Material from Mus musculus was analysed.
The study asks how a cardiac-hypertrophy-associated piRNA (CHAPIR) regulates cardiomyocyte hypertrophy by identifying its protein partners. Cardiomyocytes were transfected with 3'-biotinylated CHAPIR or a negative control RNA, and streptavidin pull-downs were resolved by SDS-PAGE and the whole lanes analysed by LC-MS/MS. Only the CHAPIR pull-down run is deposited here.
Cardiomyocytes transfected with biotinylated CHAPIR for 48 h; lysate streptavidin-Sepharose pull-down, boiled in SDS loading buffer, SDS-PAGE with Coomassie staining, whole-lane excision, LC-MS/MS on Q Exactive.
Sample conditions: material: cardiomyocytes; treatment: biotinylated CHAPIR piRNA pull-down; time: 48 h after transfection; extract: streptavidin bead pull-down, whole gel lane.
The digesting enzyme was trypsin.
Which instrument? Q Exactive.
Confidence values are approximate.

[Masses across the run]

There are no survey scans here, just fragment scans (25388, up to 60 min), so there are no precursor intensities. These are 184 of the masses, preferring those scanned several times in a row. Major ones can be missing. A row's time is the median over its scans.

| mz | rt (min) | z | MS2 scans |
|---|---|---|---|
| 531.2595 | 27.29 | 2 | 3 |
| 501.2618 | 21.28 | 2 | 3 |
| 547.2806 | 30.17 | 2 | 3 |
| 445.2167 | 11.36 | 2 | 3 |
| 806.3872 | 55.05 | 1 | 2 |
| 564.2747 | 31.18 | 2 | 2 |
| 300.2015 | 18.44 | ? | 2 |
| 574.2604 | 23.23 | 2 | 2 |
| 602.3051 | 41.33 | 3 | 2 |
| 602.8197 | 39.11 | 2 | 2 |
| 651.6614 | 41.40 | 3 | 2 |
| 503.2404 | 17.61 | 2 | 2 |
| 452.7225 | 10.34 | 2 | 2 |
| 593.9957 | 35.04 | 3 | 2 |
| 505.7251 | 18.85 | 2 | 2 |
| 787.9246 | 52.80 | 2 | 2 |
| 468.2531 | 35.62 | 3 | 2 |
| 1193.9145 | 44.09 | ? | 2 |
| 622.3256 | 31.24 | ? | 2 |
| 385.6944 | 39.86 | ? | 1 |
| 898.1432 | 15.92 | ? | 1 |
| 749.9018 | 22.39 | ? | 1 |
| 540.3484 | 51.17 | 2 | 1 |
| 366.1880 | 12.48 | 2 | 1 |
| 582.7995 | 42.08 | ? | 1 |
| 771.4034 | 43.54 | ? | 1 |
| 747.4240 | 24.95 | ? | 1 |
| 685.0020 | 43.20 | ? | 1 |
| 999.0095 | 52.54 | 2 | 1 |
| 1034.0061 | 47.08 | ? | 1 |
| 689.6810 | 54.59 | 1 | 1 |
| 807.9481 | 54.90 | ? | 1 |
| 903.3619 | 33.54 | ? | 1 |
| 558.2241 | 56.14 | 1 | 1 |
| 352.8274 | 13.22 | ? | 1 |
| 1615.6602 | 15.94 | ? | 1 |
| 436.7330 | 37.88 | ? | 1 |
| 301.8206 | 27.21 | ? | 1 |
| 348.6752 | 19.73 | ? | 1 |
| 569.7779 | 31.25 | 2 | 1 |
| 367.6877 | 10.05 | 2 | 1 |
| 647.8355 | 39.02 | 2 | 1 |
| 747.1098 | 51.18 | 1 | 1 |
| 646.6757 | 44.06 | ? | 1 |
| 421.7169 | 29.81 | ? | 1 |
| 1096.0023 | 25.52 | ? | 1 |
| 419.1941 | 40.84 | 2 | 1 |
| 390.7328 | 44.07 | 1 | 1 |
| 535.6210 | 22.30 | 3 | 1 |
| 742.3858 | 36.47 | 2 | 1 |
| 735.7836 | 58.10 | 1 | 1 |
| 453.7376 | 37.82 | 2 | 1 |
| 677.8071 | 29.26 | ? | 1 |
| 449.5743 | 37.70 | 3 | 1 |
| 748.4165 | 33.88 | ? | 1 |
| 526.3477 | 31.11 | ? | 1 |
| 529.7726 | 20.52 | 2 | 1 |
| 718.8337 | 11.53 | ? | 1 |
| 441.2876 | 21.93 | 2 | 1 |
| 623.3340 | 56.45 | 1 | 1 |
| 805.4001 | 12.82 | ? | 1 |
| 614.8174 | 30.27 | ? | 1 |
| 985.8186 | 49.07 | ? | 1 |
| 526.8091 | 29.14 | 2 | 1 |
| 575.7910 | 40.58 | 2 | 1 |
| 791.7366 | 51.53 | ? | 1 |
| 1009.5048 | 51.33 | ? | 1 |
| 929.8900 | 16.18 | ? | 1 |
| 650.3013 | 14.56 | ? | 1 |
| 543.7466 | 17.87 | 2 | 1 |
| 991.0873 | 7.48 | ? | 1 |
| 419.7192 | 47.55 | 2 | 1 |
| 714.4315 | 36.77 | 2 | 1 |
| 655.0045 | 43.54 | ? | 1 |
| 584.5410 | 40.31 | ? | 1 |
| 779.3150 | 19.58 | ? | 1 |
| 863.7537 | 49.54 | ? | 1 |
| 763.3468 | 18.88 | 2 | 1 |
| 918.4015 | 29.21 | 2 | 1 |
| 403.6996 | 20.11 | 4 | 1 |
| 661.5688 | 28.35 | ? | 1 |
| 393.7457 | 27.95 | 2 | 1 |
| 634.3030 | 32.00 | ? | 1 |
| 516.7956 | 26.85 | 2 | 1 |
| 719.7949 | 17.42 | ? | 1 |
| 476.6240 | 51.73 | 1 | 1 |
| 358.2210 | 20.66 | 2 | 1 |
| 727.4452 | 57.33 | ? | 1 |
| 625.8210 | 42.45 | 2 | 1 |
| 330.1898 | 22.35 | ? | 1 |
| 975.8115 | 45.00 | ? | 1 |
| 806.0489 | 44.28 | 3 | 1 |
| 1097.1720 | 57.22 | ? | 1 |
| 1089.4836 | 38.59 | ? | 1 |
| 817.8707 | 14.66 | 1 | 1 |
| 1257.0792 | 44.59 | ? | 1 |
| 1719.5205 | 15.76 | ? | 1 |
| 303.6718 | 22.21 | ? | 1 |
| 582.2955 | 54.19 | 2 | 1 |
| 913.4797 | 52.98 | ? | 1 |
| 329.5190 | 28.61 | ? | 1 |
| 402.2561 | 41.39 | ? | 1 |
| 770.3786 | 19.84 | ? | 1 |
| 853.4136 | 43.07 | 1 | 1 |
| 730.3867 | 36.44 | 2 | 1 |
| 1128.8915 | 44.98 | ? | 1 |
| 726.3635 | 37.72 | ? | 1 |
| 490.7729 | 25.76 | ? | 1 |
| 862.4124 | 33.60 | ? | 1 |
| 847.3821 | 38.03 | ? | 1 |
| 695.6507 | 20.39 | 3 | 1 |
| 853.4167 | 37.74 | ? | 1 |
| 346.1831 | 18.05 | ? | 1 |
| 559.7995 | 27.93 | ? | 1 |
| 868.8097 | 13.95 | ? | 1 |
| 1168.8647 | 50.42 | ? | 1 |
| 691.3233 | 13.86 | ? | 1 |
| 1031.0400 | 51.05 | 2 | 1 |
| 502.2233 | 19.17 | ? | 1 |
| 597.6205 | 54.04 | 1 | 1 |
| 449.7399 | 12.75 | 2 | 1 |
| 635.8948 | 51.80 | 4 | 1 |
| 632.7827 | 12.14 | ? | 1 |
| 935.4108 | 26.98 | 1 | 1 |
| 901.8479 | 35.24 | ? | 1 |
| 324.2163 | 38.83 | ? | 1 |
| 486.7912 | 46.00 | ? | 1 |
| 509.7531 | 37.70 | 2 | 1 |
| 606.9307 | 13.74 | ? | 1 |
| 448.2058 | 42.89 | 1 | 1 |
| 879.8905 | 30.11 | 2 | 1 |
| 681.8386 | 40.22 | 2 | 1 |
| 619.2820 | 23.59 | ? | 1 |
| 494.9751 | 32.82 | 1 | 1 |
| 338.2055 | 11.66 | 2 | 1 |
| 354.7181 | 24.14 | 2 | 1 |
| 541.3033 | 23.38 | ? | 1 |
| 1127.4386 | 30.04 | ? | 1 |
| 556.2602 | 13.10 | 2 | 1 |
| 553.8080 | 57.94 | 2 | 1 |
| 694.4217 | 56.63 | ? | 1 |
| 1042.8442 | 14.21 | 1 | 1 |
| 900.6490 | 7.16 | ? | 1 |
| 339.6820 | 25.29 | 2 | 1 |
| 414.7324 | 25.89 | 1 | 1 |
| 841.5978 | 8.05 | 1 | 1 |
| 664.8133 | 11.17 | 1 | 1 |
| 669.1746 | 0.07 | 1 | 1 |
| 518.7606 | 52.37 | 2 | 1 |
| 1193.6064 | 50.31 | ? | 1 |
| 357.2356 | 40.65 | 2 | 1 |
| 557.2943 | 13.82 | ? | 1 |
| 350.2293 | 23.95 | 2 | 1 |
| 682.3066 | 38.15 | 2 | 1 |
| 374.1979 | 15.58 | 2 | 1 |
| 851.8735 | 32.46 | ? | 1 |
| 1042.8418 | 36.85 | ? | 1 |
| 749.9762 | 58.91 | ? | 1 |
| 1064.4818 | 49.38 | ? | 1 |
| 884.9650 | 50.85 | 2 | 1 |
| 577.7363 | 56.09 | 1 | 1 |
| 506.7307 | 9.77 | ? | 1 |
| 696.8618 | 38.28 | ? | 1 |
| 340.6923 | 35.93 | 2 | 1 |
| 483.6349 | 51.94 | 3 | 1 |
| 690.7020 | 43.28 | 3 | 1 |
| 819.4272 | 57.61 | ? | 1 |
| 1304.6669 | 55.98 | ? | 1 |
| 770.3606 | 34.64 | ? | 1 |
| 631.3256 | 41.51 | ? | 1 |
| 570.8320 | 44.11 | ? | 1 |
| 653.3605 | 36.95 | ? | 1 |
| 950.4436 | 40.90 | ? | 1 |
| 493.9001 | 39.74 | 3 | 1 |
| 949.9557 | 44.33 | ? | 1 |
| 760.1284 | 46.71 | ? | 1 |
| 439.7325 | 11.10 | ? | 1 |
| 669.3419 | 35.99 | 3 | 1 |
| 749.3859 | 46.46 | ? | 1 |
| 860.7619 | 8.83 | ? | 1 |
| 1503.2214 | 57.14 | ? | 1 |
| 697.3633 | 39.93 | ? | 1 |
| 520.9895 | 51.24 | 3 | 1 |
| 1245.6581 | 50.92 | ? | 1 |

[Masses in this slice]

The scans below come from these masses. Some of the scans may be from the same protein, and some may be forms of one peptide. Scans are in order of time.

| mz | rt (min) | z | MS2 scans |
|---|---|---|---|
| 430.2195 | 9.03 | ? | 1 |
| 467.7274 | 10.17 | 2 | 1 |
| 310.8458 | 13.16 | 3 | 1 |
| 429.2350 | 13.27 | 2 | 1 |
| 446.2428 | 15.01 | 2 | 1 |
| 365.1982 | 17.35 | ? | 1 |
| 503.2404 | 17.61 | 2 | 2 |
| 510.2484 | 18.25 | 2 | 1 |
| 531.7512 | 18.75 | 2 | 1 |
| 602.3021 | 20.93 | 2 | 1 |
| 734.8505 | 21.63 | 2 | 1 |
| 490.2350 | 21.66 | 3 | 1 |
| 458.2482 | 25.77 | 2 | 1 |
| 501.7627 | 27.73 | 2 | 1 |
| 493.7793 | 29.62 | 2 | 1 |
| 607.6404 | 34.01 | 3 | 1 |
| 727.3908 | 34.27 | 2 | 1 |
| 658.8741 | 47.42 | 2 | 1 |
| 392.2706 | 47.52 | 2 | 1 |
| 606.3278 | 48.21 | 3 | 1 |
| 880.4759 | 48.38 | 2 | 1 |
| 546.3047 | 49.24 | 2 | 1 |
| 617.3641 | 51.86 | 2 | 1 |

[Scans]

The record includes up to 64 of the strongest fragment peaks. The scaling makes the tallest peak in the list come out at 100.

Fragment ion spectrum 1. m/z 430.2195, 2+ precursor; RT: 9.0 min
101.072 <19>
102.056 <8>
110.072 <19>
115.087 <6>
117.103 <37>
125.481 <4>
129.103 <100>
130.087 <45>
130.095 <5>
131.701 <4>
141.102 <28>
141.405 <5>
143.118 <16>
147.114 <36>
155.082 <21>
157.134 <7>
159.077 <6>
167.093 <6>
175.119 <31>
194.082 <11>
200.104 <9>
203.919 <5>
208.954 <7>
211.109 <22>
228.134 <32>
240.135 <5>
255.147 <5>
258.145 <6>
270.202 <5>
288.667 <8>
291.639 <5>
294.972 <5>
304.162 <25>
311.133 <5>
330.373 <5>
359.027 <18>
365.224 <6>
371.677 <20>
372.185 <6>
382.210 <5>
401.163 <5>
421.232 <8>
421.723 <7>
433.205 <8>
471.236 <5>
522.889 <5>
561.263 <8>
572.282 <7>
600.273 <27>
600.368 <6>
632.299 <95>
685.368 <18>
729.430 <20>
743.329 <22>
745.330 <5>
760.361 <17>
Interpreted peaks:
m/z 101.072: immonium Q
m/z 102.056: immonium E
m/z 175.119: y1
m/z 211.109: b2-NH3
m/z 228.134: b2
m/z 304.162: y2
m/z 371.677: y6-H2O²⁺
m/z 433.205: y3
m/z 561.263: y4
m/z 632.299: y5
m/z 743.329: y6-NH3
m/z 760.361: y6
Potential peptides:
1) VQAQEER, 0.90

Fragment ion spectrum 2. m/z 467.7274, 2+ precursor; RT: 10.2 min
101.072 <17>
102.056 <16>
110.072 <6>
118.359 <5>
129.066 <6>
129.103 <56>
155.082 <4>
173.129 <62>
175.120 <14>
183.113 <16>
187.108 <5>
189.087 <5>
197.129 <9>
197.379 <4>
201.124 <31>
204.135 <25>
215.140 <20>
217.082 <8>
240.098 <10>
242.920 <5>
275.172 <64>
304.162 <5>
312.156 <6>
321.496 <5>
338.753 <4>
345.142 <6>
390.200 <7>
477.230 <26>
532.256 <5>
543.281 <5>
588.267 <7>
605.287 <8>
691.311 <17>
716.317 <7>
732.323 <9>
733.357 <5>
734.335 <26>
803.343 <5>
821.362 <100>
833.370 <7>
Interpreted peaks: nothing assigned
Potential peptides: none found

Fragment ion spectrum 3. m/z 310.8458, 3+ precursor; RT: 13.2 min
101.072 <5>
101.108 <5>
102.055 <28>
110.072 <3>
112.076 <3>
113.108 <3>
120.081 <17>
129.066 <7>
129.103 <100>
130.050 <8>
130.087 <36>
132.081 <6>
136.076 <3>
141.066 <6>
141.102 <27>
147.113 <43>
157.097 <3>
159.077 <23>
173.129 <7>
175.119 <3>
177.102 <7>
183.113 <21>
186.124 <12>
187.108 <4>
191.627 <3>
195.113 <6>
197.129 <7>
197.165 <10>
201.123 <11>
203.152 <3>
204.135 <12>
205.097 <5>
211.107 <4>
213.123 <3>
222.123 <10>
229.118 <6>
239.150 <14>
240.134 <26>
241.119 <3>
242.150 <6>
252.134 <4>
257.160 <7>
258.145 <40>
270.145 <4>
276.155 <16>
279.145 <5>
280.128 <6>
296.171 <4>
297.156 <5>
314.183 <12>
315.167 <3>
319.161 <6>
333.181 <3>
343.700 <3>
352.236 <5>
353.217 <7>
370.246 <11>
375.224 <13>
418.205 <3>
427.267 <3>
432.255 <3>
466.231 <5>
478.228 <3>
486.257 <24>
Interpreted peaks:
m/z 101.072: immonium Q
m/z 101.108: a1
m/z 102.055: immonium E
m/z 129.103: y1-H2O
m/z 130.087: y1-NH3
m/z 147.113: y1
m/z 258.145: y2-H2O
m/z 270.145: b5-NH3²⁺
m/z 276.155: y2
m/z 352.236: b3-H2O
m/z 353.217: b3-NH3
m/z 370.246: b3
m/z 375.224: y3
m/z 427.267: b4
m/z 486.257: y4-H2O
Potential peptides:
1) KLQGEVEK, 0.70
2) QIVSNLEK, 0.20
3) KQLGEVEK, 0.05

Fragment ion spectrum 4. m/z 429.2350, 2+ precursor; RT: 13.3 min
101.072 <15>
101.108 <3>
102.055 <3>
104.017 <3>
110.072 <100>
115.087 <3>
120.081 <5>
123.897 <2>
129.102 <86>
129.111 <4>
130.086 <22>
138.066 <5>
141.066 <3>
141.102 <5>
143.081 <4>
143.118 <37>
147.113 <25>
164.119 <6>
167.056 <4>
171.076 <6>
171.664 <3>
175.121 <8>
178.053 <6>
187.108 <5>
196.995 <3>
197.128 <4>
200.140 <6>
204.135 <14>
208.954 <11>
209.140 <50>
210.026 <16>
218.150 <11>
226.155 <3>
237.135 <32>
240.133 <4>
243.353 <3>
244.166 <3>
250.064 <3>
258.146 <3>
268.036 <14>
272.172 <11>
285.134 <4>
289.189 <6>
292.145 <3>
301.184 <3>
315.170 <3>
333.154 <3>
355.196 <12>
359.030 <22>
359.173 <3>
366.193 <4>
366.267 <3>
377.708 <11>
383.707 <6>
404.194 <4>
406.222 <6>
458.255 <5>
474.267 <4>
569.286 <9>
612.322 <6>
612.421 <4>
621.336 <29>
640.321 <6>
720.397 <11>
Interpreted peaks:
m/z 101.072: immonium Q
m/z 101.108: immonium K
m/z 110.072: immonium H
m/z 115.087: int. AA-CO
m/z 120.081: immonium F
m/z 129.102: y1-H2O
m/z 130.086: y1-NH3
m/z 143.081: int. AA
m/z 147.113: y1
m/z 200.140: y2-H2O
m/z 209.140: a2
m/z 218.150: y2
m/z 237.135: b2
m/z 289.189: y3
m/z 333.154: int. FGQ
m/z 366.193: b3-H2O
m/z 404.194: int. FGQA
m/z 474.267: y5
m/z 569.286: b5
m/z 612.322: a6
m/z 621.336: y6
m/z 640.321: b6
Potential peptides:
1) HVFGQAAK, 0.99

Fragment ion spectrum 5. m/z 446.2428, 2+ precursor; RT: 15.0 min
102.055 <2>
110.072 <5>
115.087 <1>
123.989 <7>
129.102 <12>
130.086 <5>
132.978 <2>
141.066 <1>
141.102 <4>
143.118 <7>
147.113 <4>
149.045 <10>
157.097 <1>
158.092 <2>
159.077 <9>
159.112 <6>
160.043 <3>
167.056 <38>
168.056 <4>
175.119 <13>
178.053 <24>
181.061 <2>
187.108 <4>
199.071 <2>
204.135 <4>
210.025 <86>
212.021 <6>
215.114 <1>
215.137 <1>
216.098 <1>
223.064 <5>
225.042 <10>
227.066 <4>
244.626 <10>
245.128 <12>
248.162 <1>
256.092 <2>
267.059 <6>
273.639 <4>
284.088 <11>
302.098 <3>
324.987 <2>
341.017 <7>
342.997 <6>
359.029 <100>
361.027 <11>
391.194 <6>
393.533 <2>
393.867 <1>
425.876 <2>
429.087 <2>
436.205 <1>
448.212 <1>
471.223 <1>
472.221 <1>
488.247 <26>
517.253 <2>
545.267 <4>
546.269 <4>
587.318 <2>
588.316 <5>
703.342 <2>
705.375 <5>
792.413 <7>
Interpreted peaks:
m/z 129.102: y1-H2O
m/z 130.086: y1-NH3
m/z 147.113: y1
m/z 159.112: a2
m/z 187.108: b2
m/z 248.162: y2
m/z 705.375: y6
m/z 792.413: y7
Potential peptides:
1) VSGTLE(+57.02)TK, 0.35
2) something unlisted, 0.65

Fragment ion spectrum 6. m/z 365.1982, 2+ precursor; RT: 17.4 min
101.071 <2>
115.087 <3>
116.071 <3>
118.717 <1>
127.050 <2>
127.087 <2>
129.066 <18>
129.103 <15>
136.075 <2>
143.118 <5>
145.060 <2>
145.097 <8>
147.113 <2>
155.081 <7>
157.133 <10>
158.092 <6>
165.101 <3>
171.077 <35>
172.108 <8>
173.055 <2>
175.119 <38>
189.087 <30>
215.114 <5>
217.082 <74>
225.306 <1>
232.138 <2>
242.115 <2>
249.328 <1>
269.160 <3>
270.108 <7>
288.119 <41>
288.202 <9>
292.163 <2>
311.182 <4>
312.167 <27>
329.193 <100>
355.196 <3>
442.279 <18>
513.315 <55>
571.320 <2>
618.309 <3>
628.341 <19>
Interpreted peaks:
m/z 127.087: int. PG-CO
m/z 155.081: int. PG
m/z 158.092: y1-NH3
m/z 175.119: y1
m/z 189.087: a2
m/z 215.114: y2-NH3
m/z 217.082: b2
m/z 232.138: y2
m/z 270.108: b3-H2O
m/z 288.119: b3
m/z 311.182: y3-H2O
m/z 312.167: y3-NH3
m/z 329.193: y3
m/z 442.279: y4
m/z 513.315: y5
m/z 628.341: y6
Potential peptides:
1) TDAIPGR, 0.99

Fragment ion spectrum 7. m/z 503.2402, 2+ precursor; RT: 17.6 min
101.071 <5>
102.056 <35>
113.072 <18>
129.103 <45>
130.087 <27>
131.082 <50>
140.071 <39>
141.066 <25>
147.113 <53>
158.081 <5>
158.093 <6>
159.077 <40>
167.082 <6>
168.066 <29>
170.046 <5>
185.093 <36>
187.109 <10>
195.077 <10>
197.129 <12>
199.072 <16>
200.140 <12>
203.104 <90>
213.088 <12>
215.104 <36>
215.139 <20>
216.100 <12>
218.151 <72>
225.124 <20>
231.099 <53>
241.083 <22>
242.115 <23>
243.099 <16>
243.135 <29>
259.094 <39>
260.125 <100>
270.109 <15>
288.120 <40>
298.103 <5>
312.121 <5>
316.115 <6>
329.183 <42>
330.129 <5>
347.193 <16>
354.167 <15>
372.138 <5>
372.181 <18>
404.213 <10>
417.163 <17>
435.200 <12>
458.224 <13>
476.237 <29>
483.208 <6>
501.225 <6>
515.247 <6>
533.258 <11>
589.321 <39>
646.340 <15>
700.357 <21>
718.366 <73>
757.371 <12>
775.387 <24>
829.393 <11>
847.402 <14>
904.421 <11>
Interpreted peaks:
m/z 101.071: immonium Q
m/z 102.056: immonium E
m/z 129.103: y1-H2O
m/z 130.087: y1-NH3
m/z 147.113: y1
m/z 203.104: a2
m/z 213.088: b2-H2O
m/z 231.099: b2
m/z 354.167: int. EEL-H2O
m/z 372.181: int. EEL
m/z 404.213: y3
m/z 501.225: int. EELE
m/z 515.247: y4-H2O
m/z 533.258: y4
m/z 646.340: y5
m/z 757.371: y6-H2O
m/z 775.387: y6
m/z 904.421: y7
Potential peptides:
1) TEELEQEK, 0.99

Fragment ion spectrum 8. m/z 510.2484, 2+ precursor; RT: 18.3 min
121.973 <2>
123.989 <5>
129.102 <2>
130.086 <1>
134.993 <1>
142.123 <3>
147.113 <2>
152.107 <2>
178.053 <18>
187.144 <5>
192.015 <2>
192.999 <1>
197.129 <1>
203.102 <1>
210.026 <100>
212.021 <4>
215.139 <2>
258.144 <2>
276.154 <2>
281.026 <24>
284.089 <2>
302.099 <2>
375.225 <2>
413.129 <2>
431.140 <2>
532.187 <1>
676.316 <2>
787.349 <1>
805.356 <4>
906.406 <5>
Interpreted peaks:
m/z 129.102: y1-H2O
m/z 130.086: y1-NH3
m/z 147.113: y1
m/z 187.144: a2
m/z 197.129: b2-H2O
m/z 215.139: b2
m/z 258.144: y2-H2O
m/z 276.154: y2
m/z 375.225: y3
m/z 676.316: y5
m/z 787.349: y6-H2O
m/z 805.356: y6
m/z 906.406: y7
Potential peptides:
1) LTED(+57.02)EVEK, 0.25
2) LTEDE(+57.02)VEK, 0.15
3) something unlisted, 0.60
These differ only in where the modification sits.

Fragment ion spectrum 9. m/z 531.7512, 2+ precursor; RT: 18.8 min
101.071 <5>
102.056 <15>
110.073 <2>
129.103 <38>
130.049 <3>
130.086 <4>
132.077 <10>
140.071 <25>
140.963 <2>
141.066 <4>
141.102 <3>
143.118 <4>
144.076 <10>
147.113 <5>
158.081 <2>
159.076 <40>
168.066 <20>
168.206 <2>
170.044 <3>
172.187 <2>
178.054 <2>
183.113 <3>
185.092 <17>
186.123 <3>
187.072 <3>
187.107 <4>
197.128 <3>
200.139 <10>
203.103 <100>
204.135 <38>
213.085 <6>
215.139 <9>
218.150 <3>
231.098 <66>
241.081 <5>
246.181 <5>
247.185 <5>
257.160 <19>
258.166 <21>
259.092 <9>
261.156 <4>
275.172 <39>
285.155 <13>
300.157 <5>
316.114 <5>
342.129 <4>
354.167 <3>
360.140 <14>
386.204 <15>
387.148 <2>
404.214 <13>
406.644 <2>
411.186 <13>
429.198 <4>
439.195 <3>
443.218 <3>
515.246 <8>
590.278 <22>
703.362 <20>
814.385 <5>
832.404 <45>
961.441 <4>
Compared with scan 7, this peptide measures about 57.02 Da heavier. Recurring here: that scan's b2, y1 and y3. Shifted by that mass: that scan's y4 to 590.278, y5 to 703.362, y6 to 832.404, y7 to 961.441.
Interpreted peaks:
m/z 101.071: immonium Q
m/z 102.056: immonium E
m/z 129.103: y1-H2O
m/z 130.086: y1-NH3
m/z 147.113: y1
m/z 203.103: a2
m/z 213.085: b2-H2O
m/z 231.098: b2
m/z 241.081: int. EE-H2O
m/z 259.092: int. EE
m/z 300.157: int. LE(+57.02)
m/z 342.129: b3-H2O
m/z 360.140: b3
m/z 386.204: y3-H2O
m/z 404.214: y3
m/z 411.186: int. ELE(+57.02)-H2O
m/z 429.198: int. ELE(+57.02)
m/z 590.278: y4
m/z 703.362: y5
m/z 832.404: y6
m/z 961.441: y7
Potential peptides:
1) TEELE(+57.02)QEK, 0.70
2) something unlisted, 0.30

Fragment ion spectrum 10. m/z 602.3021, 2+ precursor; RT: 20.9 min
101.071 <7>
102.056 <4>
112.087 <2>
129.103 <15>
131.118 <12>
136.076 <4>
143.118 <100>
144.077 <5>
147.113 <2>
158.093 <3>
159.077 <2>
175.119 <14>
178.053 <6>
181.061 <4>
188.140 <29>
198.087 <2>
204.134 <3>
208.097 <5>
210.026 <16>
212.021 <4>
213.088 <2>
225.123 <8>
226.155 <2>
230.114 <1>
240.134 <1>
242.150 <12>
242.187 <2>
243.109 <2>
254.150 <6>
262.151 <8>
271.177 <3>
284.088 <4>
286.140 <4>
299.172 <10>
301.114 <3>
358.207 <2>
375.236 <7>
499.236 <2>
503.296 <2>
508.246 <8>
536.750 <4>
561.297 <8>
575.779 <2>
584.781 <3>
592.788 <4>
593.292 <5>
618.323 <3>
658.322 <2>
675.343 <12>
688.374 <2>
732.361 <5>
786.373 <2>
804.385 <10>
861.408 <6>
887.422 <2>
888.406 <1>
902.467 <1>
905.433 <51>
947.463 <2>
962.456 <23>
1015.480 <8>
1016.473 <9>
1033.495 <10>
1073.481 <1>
Interpreted peaks:
m/z 101.071: immonium Q
m/z 102.056: immonium E
m/z 112.087: immonium R-NH3
m/z 143.118: a1
m/z 158.093: y1-NH3
m/z 175.119: y1
m/z 230.114: int. QT
m/z 262.151: y2
m/z 271.177: a2
m/z 299.172: b2
m/z 301.114: int. ENG
m/z 358.207: y3-NH3
m/z 375.236: y3
m/z 508.246: y9-H2O²⁺
m/z 561.297: y5
m/z 593.292: precursor-H2O²⁺
m/z 658.322: y6-NH3
m/z 675.343: y6
m/z 786.373: y7-H2O
m/z 804.385: y7
m/z 887.422: y8-H2O
m/z 888.406: y8-NH3
m/z 905.433: y8
m/z 1015.480: y9-H2O
m/z 1016.473: y9-NH3
m/z 1033.495: y9
Potential peptides:
1) (+57.02)-LQTENGELSR, 0.75
2) something unlisted, 0.25

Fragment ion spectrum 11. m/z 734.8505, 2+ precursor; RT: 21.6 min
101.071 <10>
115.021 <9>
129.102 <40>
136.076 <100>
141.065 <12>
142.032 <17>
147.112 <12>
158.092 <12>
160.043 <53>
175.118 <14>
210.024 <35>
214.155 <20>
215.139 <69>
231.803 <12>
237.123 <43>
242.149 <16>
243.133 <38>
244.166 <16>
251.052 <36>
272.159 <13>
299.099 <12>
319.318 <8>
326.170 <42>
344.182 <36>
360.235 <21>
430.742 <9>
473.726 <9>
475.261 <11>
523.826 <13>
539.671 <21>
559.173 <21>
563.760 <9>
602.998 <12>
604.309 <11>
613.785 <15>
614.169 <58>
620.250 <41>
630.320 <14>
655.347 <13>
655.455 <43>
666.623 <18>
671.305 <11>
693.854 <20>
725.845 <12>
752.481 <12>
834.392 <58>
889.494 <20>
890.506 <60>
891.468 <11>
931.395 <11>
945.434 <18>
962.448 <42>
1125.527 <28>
Interpreted peaks:
m/z 101.071: immonium Q
m/z 129.102: y1-H2O
m/z 136.076: immonium Y
m/z 147.112: y1
m/z 215.139: a2
m/z 243.133: b2
m/z 326.170: b3-H2O
m/z 344.182: b3
m/z 475.261: y3
m/z 604.309: y4
m/z 613.785: y9²⁺
m/z 725.845: precursor-H2O²⁺
m/z 834.392: y6
m/z 945.434: y7-NH3
m/z 962.448: y7
m/z 1125.527: y8
Potential peptides:
1) ELTYQTEED(+57.02)RK, 0.30
2) something unlisted, 0.70

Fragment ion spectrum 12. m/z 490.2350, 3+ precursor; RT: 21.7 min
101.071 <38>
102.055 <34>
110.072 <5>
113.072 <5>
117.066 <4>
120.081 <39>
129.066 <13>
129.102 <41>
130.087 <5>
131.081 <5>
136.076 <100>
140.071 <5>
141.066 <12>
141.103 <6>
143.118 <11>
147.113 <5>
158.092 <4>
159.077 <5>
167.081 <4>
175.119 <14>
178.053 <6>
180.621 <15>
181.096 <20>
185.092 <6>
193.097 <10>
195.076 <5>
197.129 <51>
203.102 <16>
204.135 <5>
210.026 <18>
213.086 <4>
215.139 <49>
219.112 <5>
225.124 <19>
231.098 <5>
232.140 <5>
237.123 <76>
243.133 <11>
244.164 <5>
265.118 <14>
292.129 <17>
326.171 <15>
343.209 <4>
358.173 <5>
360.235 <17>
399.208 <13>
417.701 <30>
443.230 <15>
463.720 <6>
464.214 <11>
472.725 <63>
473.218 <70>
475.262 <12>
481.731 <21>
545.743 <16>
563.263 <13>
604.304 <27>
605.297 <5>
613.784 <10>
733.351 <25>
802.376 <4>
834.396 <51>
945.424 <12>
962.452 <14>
Interpreted peaks: nothing assigned
Potential peptides: not identified

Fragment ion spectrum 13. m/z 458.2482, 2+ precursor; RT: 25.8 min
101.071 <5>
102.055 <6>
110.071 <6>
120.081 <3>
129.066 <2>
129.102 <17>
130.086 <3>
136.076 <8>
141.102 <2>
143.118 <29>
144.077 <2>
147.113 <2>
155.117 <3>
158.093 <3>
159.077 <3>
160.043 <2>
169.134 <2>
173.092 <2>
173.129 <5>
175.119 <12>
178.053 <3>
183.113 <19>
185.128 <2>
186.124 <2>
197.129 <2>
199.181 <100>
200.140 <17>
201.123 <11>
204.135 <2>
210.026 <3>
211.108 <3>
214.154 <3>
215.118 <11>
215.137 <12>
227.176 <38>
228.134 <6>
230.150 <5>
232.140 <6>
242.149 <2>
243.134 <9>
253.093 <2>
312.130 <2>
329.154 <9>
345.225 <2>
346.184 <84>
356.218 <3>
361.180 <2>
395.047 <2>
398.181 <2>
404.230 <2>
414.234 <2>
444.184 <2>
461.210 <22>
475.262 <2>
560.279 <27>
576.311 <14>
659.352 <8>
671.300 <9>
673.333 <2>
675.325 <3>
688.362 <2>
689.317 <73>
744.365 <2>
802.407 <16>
Interpreted peaks: nothing assigned
Potential peptides: unidentified

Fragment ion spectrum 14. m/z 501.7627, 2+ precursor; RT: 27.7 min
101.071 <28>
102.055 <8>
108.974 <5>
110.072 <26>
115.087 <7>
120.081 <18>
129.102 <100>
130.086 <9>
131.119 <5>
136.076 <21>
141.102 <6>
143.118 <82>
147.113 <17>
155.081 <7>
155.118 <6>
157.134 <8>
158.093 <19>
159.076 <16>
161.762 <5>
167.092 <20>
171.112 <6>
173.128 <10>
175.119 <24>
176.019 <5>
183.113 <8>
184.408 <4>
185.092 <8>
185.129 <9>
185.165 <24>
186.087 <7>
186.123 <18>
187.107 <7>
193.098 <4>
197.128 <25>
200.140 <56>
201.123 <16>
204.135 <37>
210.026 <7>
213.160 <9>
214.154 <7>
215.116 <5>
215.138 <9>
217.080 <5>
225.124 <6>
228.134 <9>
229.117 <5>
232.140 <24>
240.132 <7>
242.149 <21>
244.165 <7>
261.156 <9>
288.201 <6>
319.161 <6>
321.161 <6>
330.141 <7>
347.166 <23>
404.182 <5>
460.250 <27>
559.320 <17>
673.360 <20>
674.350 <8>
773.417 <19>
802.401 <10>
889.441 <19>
Interpreted peaks:
m/z 102.055: immonium E
m/z 158.093: y1-NH3
m/z 173.128: a2
m/z 175.119: y1
m/z 183.113: b2-H2O
m/z 201.123: b2
m/z 330.141: y2-NH3
m/z 347.166: y2
m/z 460.250: y3
m/z 559.320: y4
m/z 673.360: y5
m/z 802.401: y6
m/z 889.441: y7
Potential peptides:
1) LSENVID(+57.02)R, 0.75
2) something unlisted, 0.25

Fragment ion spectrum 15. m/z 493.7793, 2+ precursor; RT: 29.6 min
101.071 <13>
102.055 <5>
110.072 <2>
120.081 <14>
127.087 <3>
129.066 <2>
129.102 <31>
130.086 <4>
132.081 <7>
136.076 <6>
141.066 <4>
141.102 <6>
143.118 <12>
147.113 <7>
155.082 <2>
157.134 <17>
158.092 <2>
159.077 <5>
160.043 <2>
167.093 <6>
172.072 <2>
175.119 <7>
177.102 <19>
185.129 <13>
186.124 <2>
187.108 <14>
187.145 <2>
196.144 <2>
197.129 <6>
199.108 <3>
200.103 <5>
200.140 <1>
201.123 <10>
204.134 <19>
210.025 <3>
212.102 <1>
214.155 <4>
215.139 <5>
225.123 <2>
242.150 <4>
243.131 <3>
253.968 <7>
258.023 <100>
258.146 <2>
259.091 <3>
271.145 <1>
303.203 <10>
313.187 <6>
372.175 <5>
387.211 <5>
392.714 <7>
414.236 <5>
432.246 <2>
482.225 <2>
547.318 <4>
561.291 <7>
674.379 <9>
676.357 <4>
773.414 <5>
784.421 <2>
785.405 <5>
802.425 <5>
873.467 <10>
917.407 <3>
Interpreted peaks:
m/z 101.071: immonium Q
m/z 102.055: immonium E
m/z 157.134: a2
m/z 185.129: b2
m/z 186.124: y1-H2O
m/z 187.108: y1-NH3
m/z 204.134: y1
m/z 303.203: y2
m/z 313.187: b3
m/z 372.175: int. LEE
m/z 392.714: y6-H2O²⁺
m/z 414.236: y3-H2O
m/z 432.246: y3
m/z 561.291: y4
m/z 674.379: y5
m/z 784.421: y6-H2O
m/z 785.405: y6-NH3
m/z 802.425: y6
m/z 873.467: y7
Potential peptides:
1) IAQLEEVK(+57.02), 0.50
2) IAQLEE(+57.02)VK, 0.10
3) something unlisted, 0.40
These differ only in where the modification sits.

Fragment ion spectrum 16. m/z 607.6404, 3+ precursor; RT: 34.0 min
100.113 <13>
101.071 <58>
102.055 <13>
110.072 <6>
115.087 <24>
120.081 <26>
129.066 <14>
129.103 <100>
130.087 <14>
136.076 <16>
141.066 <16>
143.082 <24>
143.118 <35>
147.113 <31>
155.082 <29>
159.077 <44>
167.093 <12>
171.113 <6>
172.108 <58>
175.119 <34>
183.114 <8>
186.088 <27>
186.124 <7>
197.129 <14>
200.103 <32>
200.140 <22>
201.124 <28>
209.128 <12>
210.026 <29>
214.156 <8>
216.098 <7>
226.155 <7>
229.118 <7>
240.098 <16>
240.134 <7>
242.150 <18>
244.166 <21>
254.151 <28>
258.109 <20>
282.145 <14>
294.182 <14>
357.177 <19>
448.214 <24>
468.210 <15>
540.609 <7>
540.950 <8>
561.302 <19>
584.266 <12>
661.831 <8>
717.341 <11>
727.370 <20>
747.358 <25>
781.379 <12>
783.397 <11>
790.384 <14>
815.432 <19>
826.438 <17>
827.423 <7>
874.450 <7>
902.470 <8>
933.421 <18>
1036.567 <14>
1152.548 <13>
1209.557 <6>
Interpreted peaks:
m/z 101.071: immonium Q
m/z 102.055: immonium E
m/z 115.087: a2
m/z 120.081: immonium F
m/z 129.103: y1-H2O
m/z 130.087: y1-NH3
m/z 143.082: b2
m/z 147.113: y1
m/z 214.156: a3
m/z 242.150: b3
m/z 294.182: y2
m/z 661.831: y10²⁺
m/z 717.341: y11-NH3²⁺
m/z 781.379: y12-H2O²⁺
m/z 790.384: y12²⁺
Potential peptides:
1) AAVEQLTEEQKNE(+57.02)FK, 0.10
2) AAVEQLTEE(+57.02)QKNEFK, 0.10
3) AAVEQLTE(+57.02)EQKNEFK, 0.10
4) something unlisted, 0.70
These differ only in where the modification sits.

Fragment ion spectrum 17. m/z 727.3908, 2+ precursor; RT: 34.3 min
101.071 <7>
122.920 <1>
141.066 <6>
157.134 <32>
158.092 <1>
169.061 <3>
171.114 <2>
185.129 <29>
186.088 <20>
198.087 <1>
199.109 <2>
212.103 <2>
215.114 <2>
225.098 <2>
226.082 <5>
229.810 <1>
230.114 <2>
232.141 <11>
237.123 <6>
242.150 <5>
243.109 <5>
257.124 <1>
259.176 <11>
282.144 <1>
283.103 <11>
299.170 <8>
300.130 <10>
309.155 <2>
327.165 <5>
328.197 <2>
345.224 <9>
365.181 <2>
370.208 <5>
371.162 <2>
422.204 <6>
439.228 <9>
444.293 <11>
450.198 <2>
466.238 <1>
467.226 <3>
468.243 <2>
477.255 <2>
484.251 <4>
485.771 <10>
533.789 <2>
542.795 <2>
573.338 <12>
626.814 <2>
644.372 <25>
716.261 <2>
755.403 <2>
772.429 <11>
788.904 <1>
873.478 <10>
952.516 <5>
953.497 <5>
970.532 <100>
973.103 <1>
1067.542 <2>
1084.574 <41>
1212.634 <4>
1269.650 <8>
Interpreted peaks: nothing assigned
Potential peptides: no peptide assigned

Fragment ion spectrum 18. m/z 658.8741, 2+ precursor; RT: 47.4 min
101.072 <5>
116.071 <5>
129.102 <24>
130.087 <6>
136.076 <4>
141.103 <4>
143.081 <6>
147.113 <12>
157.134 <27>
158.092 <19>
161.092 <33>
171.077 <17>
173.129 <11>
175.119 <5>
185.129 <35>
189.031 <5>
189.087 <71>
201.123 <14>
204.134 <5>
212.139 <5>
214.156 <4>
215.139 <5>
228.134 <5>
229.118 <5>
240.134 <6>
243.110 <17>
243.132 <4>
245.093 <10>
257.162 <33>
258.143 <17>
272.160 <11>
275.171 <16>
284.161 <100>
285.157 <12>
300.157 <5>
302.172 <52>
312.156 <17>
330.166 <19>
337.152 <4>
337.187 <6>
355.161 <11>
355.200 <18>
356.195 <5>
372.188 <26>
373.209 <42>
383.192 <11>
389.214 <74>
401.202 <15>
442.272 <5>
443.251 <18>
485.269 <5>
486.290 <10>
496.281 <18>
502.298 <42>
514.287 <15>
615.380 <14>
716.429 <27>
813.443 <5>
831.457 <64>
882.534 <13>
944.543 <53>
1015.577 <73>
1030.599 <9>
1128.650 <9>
Interpreted peaks:
m/z 101.072: immonium Q
m/z 129.102: y1-H2O
m/z 130.087: y1-NH3
m/z 147.113: y1
m/z 157.134: int. IA-CO
m/z 161.092: a2
m/z 171.077: b2-H2O
m/z 173.129: int. SI-CO
m/z 185.129: int. IA
m/z 189.087: b2
m/z 201.123: int. SI
m/z 215.139: int. TI
m/z 228.134: int. IN
m/z 229.118: int. ID
m/z 243.110: int. NQ
m/z 257.162: y2-H2O
m/z 258.143: y2-NH3
m/z 272.160: int. SIA
m/z 275.171: y2
m/z 284.161: b3-H2O
m/z 300.157: int. AID
m/z 302.172: b3
m/z 312.156: int. IDT-H2O
m/z 330.166: int. IDT
m/z 355.200: b4-H2O
m/z 356.195: int. INQ
m/z 372.188: y3-NH3
m/z 373.209: b4
m/z 389.214: y3
m/z 401.202: int. AIDT
m/z 443.251: int. IDTI
m/z 485.269: y4-NH3
m/z 486.290: b5
m/z 502.298: y4
m/z 615.380: y5
m/z 716.429: y6
m/z 813.443: y7-H2O
m/z 831.457: y7
m/z 944.543: y8
m/z 1015.577: y9
Potential peptides:
1) TSIAIDTIINQK, 0.99

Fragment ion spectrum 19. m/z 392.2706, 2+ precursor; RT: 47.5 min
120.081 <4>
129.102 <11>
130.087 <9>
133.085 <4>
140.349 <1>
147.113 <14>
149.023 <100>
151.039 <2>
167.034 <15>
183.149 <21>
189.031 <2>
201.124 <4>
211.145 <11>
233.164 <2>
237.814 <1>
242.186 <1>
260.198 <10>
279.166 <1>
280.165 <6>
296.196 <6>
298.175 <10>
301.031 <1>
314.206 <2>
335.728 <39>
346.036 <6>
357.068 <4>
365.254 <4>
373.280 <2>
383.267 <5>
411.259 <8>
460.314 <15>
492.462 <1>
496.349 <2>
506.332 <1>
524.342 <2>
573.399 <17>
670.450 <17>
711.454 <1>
Interpreted peaks:
m/z 129.102: y1-H2O
m/z 130.087: y1-NH3
m/z 147.113: y1
m/z 183.149: a2
m/z 201.124: int. LS
m/z 211.145: b2
m/z 242.186: y2-H2O
m/z 260.198: y2
m/z 280.165: int. PLS-H2O
m/z 296.196: int. LSL-H2O
m/z 298.175: int. PLS
m/z 314.206: int. LSL
m/z 335.728: y6²⁺
m/z 373.280: y3
m/z 383.267: precursor-H2O²⁺
m/z 411.259: b4
m/z 460.314: y4
m/z 496.349: a5
m/z 506.332: b5-H2O
m/z 524.342: b5
m/z 573.399: y5
m/z 670.450: y6
Potential peptides:
1) LPLSLLK, 0.90

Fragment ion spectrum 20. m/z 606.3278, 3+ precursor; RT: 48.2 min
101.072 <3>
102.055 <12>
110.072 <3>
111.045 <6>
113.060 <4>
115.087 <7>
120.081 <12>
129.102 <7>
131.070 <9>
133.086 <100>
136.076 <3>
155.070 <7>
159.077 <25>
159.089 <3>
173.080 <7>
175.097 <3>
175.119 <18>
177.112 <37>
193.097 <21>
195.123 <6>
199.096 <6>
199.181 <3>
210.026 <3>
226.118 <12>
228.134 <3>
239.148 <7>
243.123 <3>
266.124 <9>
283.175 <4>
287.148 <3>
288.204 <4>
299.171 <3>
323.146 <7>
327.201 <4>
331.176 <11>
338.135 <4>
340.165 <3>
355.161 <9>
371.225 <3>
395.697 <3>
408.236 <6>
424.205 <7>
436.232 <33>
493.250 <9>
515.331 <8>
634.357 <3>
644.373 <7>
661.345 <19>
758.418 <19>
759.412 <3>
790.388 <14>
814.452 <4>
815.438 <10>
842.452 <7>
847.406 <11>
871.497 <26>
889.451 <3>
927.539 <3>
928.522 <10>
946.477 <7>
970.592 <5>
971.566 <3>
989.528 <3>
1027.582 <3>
Interpreted peaks:
m/z 101.072: immonium Q
m/z 102.055: immonium E
m/z 110.072: immonium H
m/z 175.119: y1
m/z 266.124: b2
m/z 288.204: y2
m/z 299.171: int. QGL
m/z 323.146: b3
m/z 327.201: int. VLN
m/z 331.176: b6²⁺
m/z 408.236: a4
m/z 424.205: b7²⁺
m/z 436.232: b4
m/z 515.331: y4
m/z 644.373: y5
m/z 661.345: b6
m/z 758.418: y6
m/z 847.406: b7
m/z 871.497: y7
m/z 946.477: b8
Potential peptides:
1) HQGLPQE(+57.02)VLNENLLR, 0.60
2) something unlisted, 0.40

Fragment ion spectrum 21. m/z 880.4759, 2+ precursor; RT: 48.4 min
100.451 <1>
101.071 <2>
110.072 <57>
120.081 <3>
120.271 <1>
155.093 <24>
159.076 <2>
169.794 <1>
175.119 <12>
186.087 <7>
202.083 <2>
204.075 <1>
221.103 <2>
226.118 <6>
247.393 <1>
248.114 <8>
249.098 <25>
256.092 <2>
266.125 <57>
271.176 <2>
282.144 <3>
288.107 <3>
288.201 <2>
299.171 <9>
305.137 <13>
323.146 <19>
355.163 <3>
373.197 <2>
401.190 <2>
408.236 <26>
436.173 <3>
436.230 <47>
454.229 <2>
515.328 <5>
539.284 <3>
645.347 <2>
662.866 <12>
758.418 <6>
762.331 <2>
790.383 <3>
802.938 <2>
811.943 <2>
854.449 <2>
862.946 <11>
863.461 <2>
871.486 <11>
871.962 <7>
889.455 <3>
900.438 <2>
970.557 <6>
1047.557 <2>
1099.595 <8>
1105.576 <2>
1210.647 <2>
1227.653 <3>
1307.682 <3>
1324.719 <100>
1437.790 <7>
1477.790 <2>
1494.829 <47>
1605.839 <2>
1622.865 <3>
Interpreted peaks:
m/z 101.071: immonium Q
m/z 110.072: immonium H
m/z 175.119: y1
m/z 186.087: int. QG
m/z 226.118: int. PQ
m/z 248.114: b2-H2O
m/z 249.098: b2-NH3
m/z 266.125: b2
m/z 271.176: y2-NH3
m/z 288.201: y2
m/z 299.171: int. QGL
m/z 305.137: b3-H2O
m/z 323.146: b3
m/z 355.163: int. PQE
m/z 408.236: a4
m/z 436.230: b4
m/z 454.229: int. PQEV
m/z 515.328: y4
m/z 662.866: y11²⁺
m/z 758.418: y6
m/z 790.383: b7
m/z 802.938: y14-H2O²⁺
m/z 811.943: y14²⁺
m/z 871.486: y7
m/z 871.962: precursor-NH3²⁺
m/z 889.455: b8
m/z 970.557: y8
m/z 1099.595: y9
m/z 1210.647: y10-NH3
m/z 1227.653: y10
m/z 1307.682: y11-NH3
m/z 1324.719: y11
m/z 1437.790: y12
m/z 1477.790: y13-NH3
m/z 1494.829: y13
m/z 1605.839: y14-NH3
m/z 1622.865: y14
Potential peptides:
1) HQGLPQEVLNENLLR, 0.99

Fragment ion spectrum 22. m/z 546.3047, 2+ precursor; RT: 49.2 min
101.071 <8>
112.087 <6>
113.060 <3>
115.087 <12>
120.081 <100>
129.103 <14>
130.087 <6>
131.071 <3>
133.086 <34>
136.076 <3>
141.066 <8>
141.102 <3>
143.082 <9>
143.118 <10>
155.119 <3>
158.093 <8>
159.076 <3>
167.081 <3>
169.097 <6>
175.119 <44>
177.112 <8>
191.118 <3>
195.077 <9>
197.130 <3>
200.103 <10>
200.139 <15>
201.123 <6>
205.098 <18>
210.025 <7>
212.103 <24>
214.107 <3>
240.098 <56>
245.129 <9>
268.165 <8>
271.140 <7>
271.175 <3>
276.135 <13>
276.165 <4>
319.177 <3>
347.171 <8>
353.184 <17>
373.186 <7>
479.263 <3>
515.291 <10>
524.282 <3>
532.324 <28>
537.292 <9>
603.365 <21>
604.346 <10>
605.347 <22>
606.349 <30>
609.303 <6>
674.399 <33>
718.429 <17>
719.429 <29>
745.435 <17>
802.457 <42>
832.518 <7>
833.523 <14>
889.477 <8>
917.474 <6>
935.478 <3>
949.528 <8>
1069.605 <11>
Interpreted peaks:
m/z 112.087: immonium R-NH3
m/z 115.087: a2
m/z 120.081: immonium F
m/z 141.102: int. AP-CO
m/z 143.082: b2
m/z 158.093: y1-NH3
m/z 169.097: int. AP
m/z 175.119: y1
m/z 200.103: int. GAA
m/z 205.098: int. FG
m/z 245.129: int. PF
m/z 271.140: int. GAAA
m/z 271.175: y2-NH3
m/z 276.135: int. AFG
m/z 319.177: a4
m/z 347.171: b4
m/z 532.324: y4
m/z 603.365: y5
m/z 674.399: y6
m/z 745.435: y7
m/z 802.457: y8
m/z 949.528: y9
Potential peptides:
1) AAFGAAAPFLR, 0.99

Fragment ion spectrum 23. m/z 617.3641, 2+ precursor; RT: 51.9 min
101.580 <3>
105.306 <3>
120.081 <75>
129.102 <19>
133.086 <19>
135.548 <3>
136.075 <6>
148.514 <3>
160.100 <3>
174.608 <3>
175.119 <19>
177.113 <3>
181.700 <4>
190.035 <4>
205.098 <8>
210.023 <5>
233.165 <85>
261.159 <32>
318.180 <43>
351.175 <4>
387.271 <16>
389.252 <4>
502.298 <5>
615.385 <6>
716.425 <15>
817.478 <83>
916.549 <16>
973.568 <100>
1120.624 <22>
Interpreted peaks:
m/z 120.081: immonium F
m/z 175.119: y1
m/z 205.098: int. FG
m/z 233.165: a2
m/z 261.159: b2
m/z 318.180: b3
m/z 387.271: y3
m/z 502.298: y4
m/z 615.385: y5
m/z 716.425: y6
m/z 817.478: y7
m/z 916.549: y8
m/z 973.568: y9
m/z 1120.624: y10
Potential peptides:
1) IFGVTTLDIVR, 0.99

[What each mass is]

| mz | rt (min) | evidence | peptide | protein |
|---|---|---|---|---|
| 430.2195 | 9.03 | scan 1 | VQAQEER | Coro6 |
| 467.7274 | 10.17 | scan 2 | unknown | - |
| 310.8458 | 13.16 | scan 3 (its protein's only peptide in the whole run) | KLQGEVEK (uncertain) | Pfdn6, if the peptide is right (rests on one peptide) |
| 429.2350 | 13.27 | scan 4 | HVFGQAAK | Coro6 |
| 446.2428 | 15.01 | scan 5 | VSGTLE(+57.02)TK (only a guess) | Vdac2, if the peptide is right |
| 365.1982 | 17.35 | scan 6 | TDAIPGR | Mtco2 |
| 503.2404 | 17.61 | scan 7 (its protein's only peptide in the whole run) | TEELEQEK | Gucy2e (rests on one peptide) |
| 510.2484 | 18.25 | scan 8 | LTED(+57.02)EVEK (only a guess) | Myl3, if the peptide is right |
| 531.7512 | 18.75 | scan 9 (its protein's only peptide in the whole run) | TEELE(+57.02)QEK (uncertain) | Gucy2e, if the peptide is right (rests on one peptide) |
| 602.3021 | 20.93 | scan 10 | (+57.02)-LQTENGELSR (uncertain) | Myh7, if the peptide is right |
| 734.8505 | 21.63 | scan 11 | ELTYQTEED(+57.02)RK (only a guess) | Myh7 (or a close relative), if the peptide is right |
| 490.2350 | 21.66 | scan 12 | unknown | - |
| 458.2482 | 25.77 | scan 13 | unknown | - |
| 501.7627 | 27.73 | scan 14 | LSENVID(+57.02)R (uncertain) | Chchd3, if the peptide is right |
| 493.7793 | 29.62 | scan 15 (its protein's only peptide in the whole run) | IAQLEEVK(+57.02) (uncertain) | Atp5pb, if the peptide is right (rests on one peptide) |
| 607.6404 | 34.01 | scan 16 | AAVEQLTEEQKNE(+57.02)FK (only a guess) | Tnnc1, if the peptide is right |
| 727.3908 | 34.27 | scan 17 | unknown | - |
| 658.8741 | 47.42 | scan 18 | TSIAIDTIINQK | Atp5f1a |
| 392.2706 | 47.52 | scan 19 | LPLSLLK | - |
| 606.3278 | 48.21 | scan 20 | HQGLPQE(+57.02)VLNENLLR (uncertain) | CSN1S1 of Bos taurus, a contaminant, if the peptide is right |
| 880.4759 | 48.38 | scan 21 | HQGLPQEVLNENLLR | CSN1S1 of Bos taurus, a contaminant |
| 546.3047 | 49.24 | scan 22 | AAFGAAAPFLR | Myh7 |
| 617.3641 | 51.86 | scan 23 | IFGVTTLDIVR | Mdh2 |

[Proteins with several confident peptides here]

- Scans 1 and 4: 2 peptides of Coronin-6 (Coro6, Q920M5). These scans cover residues 13-20 and 449-455 of its 471 residues.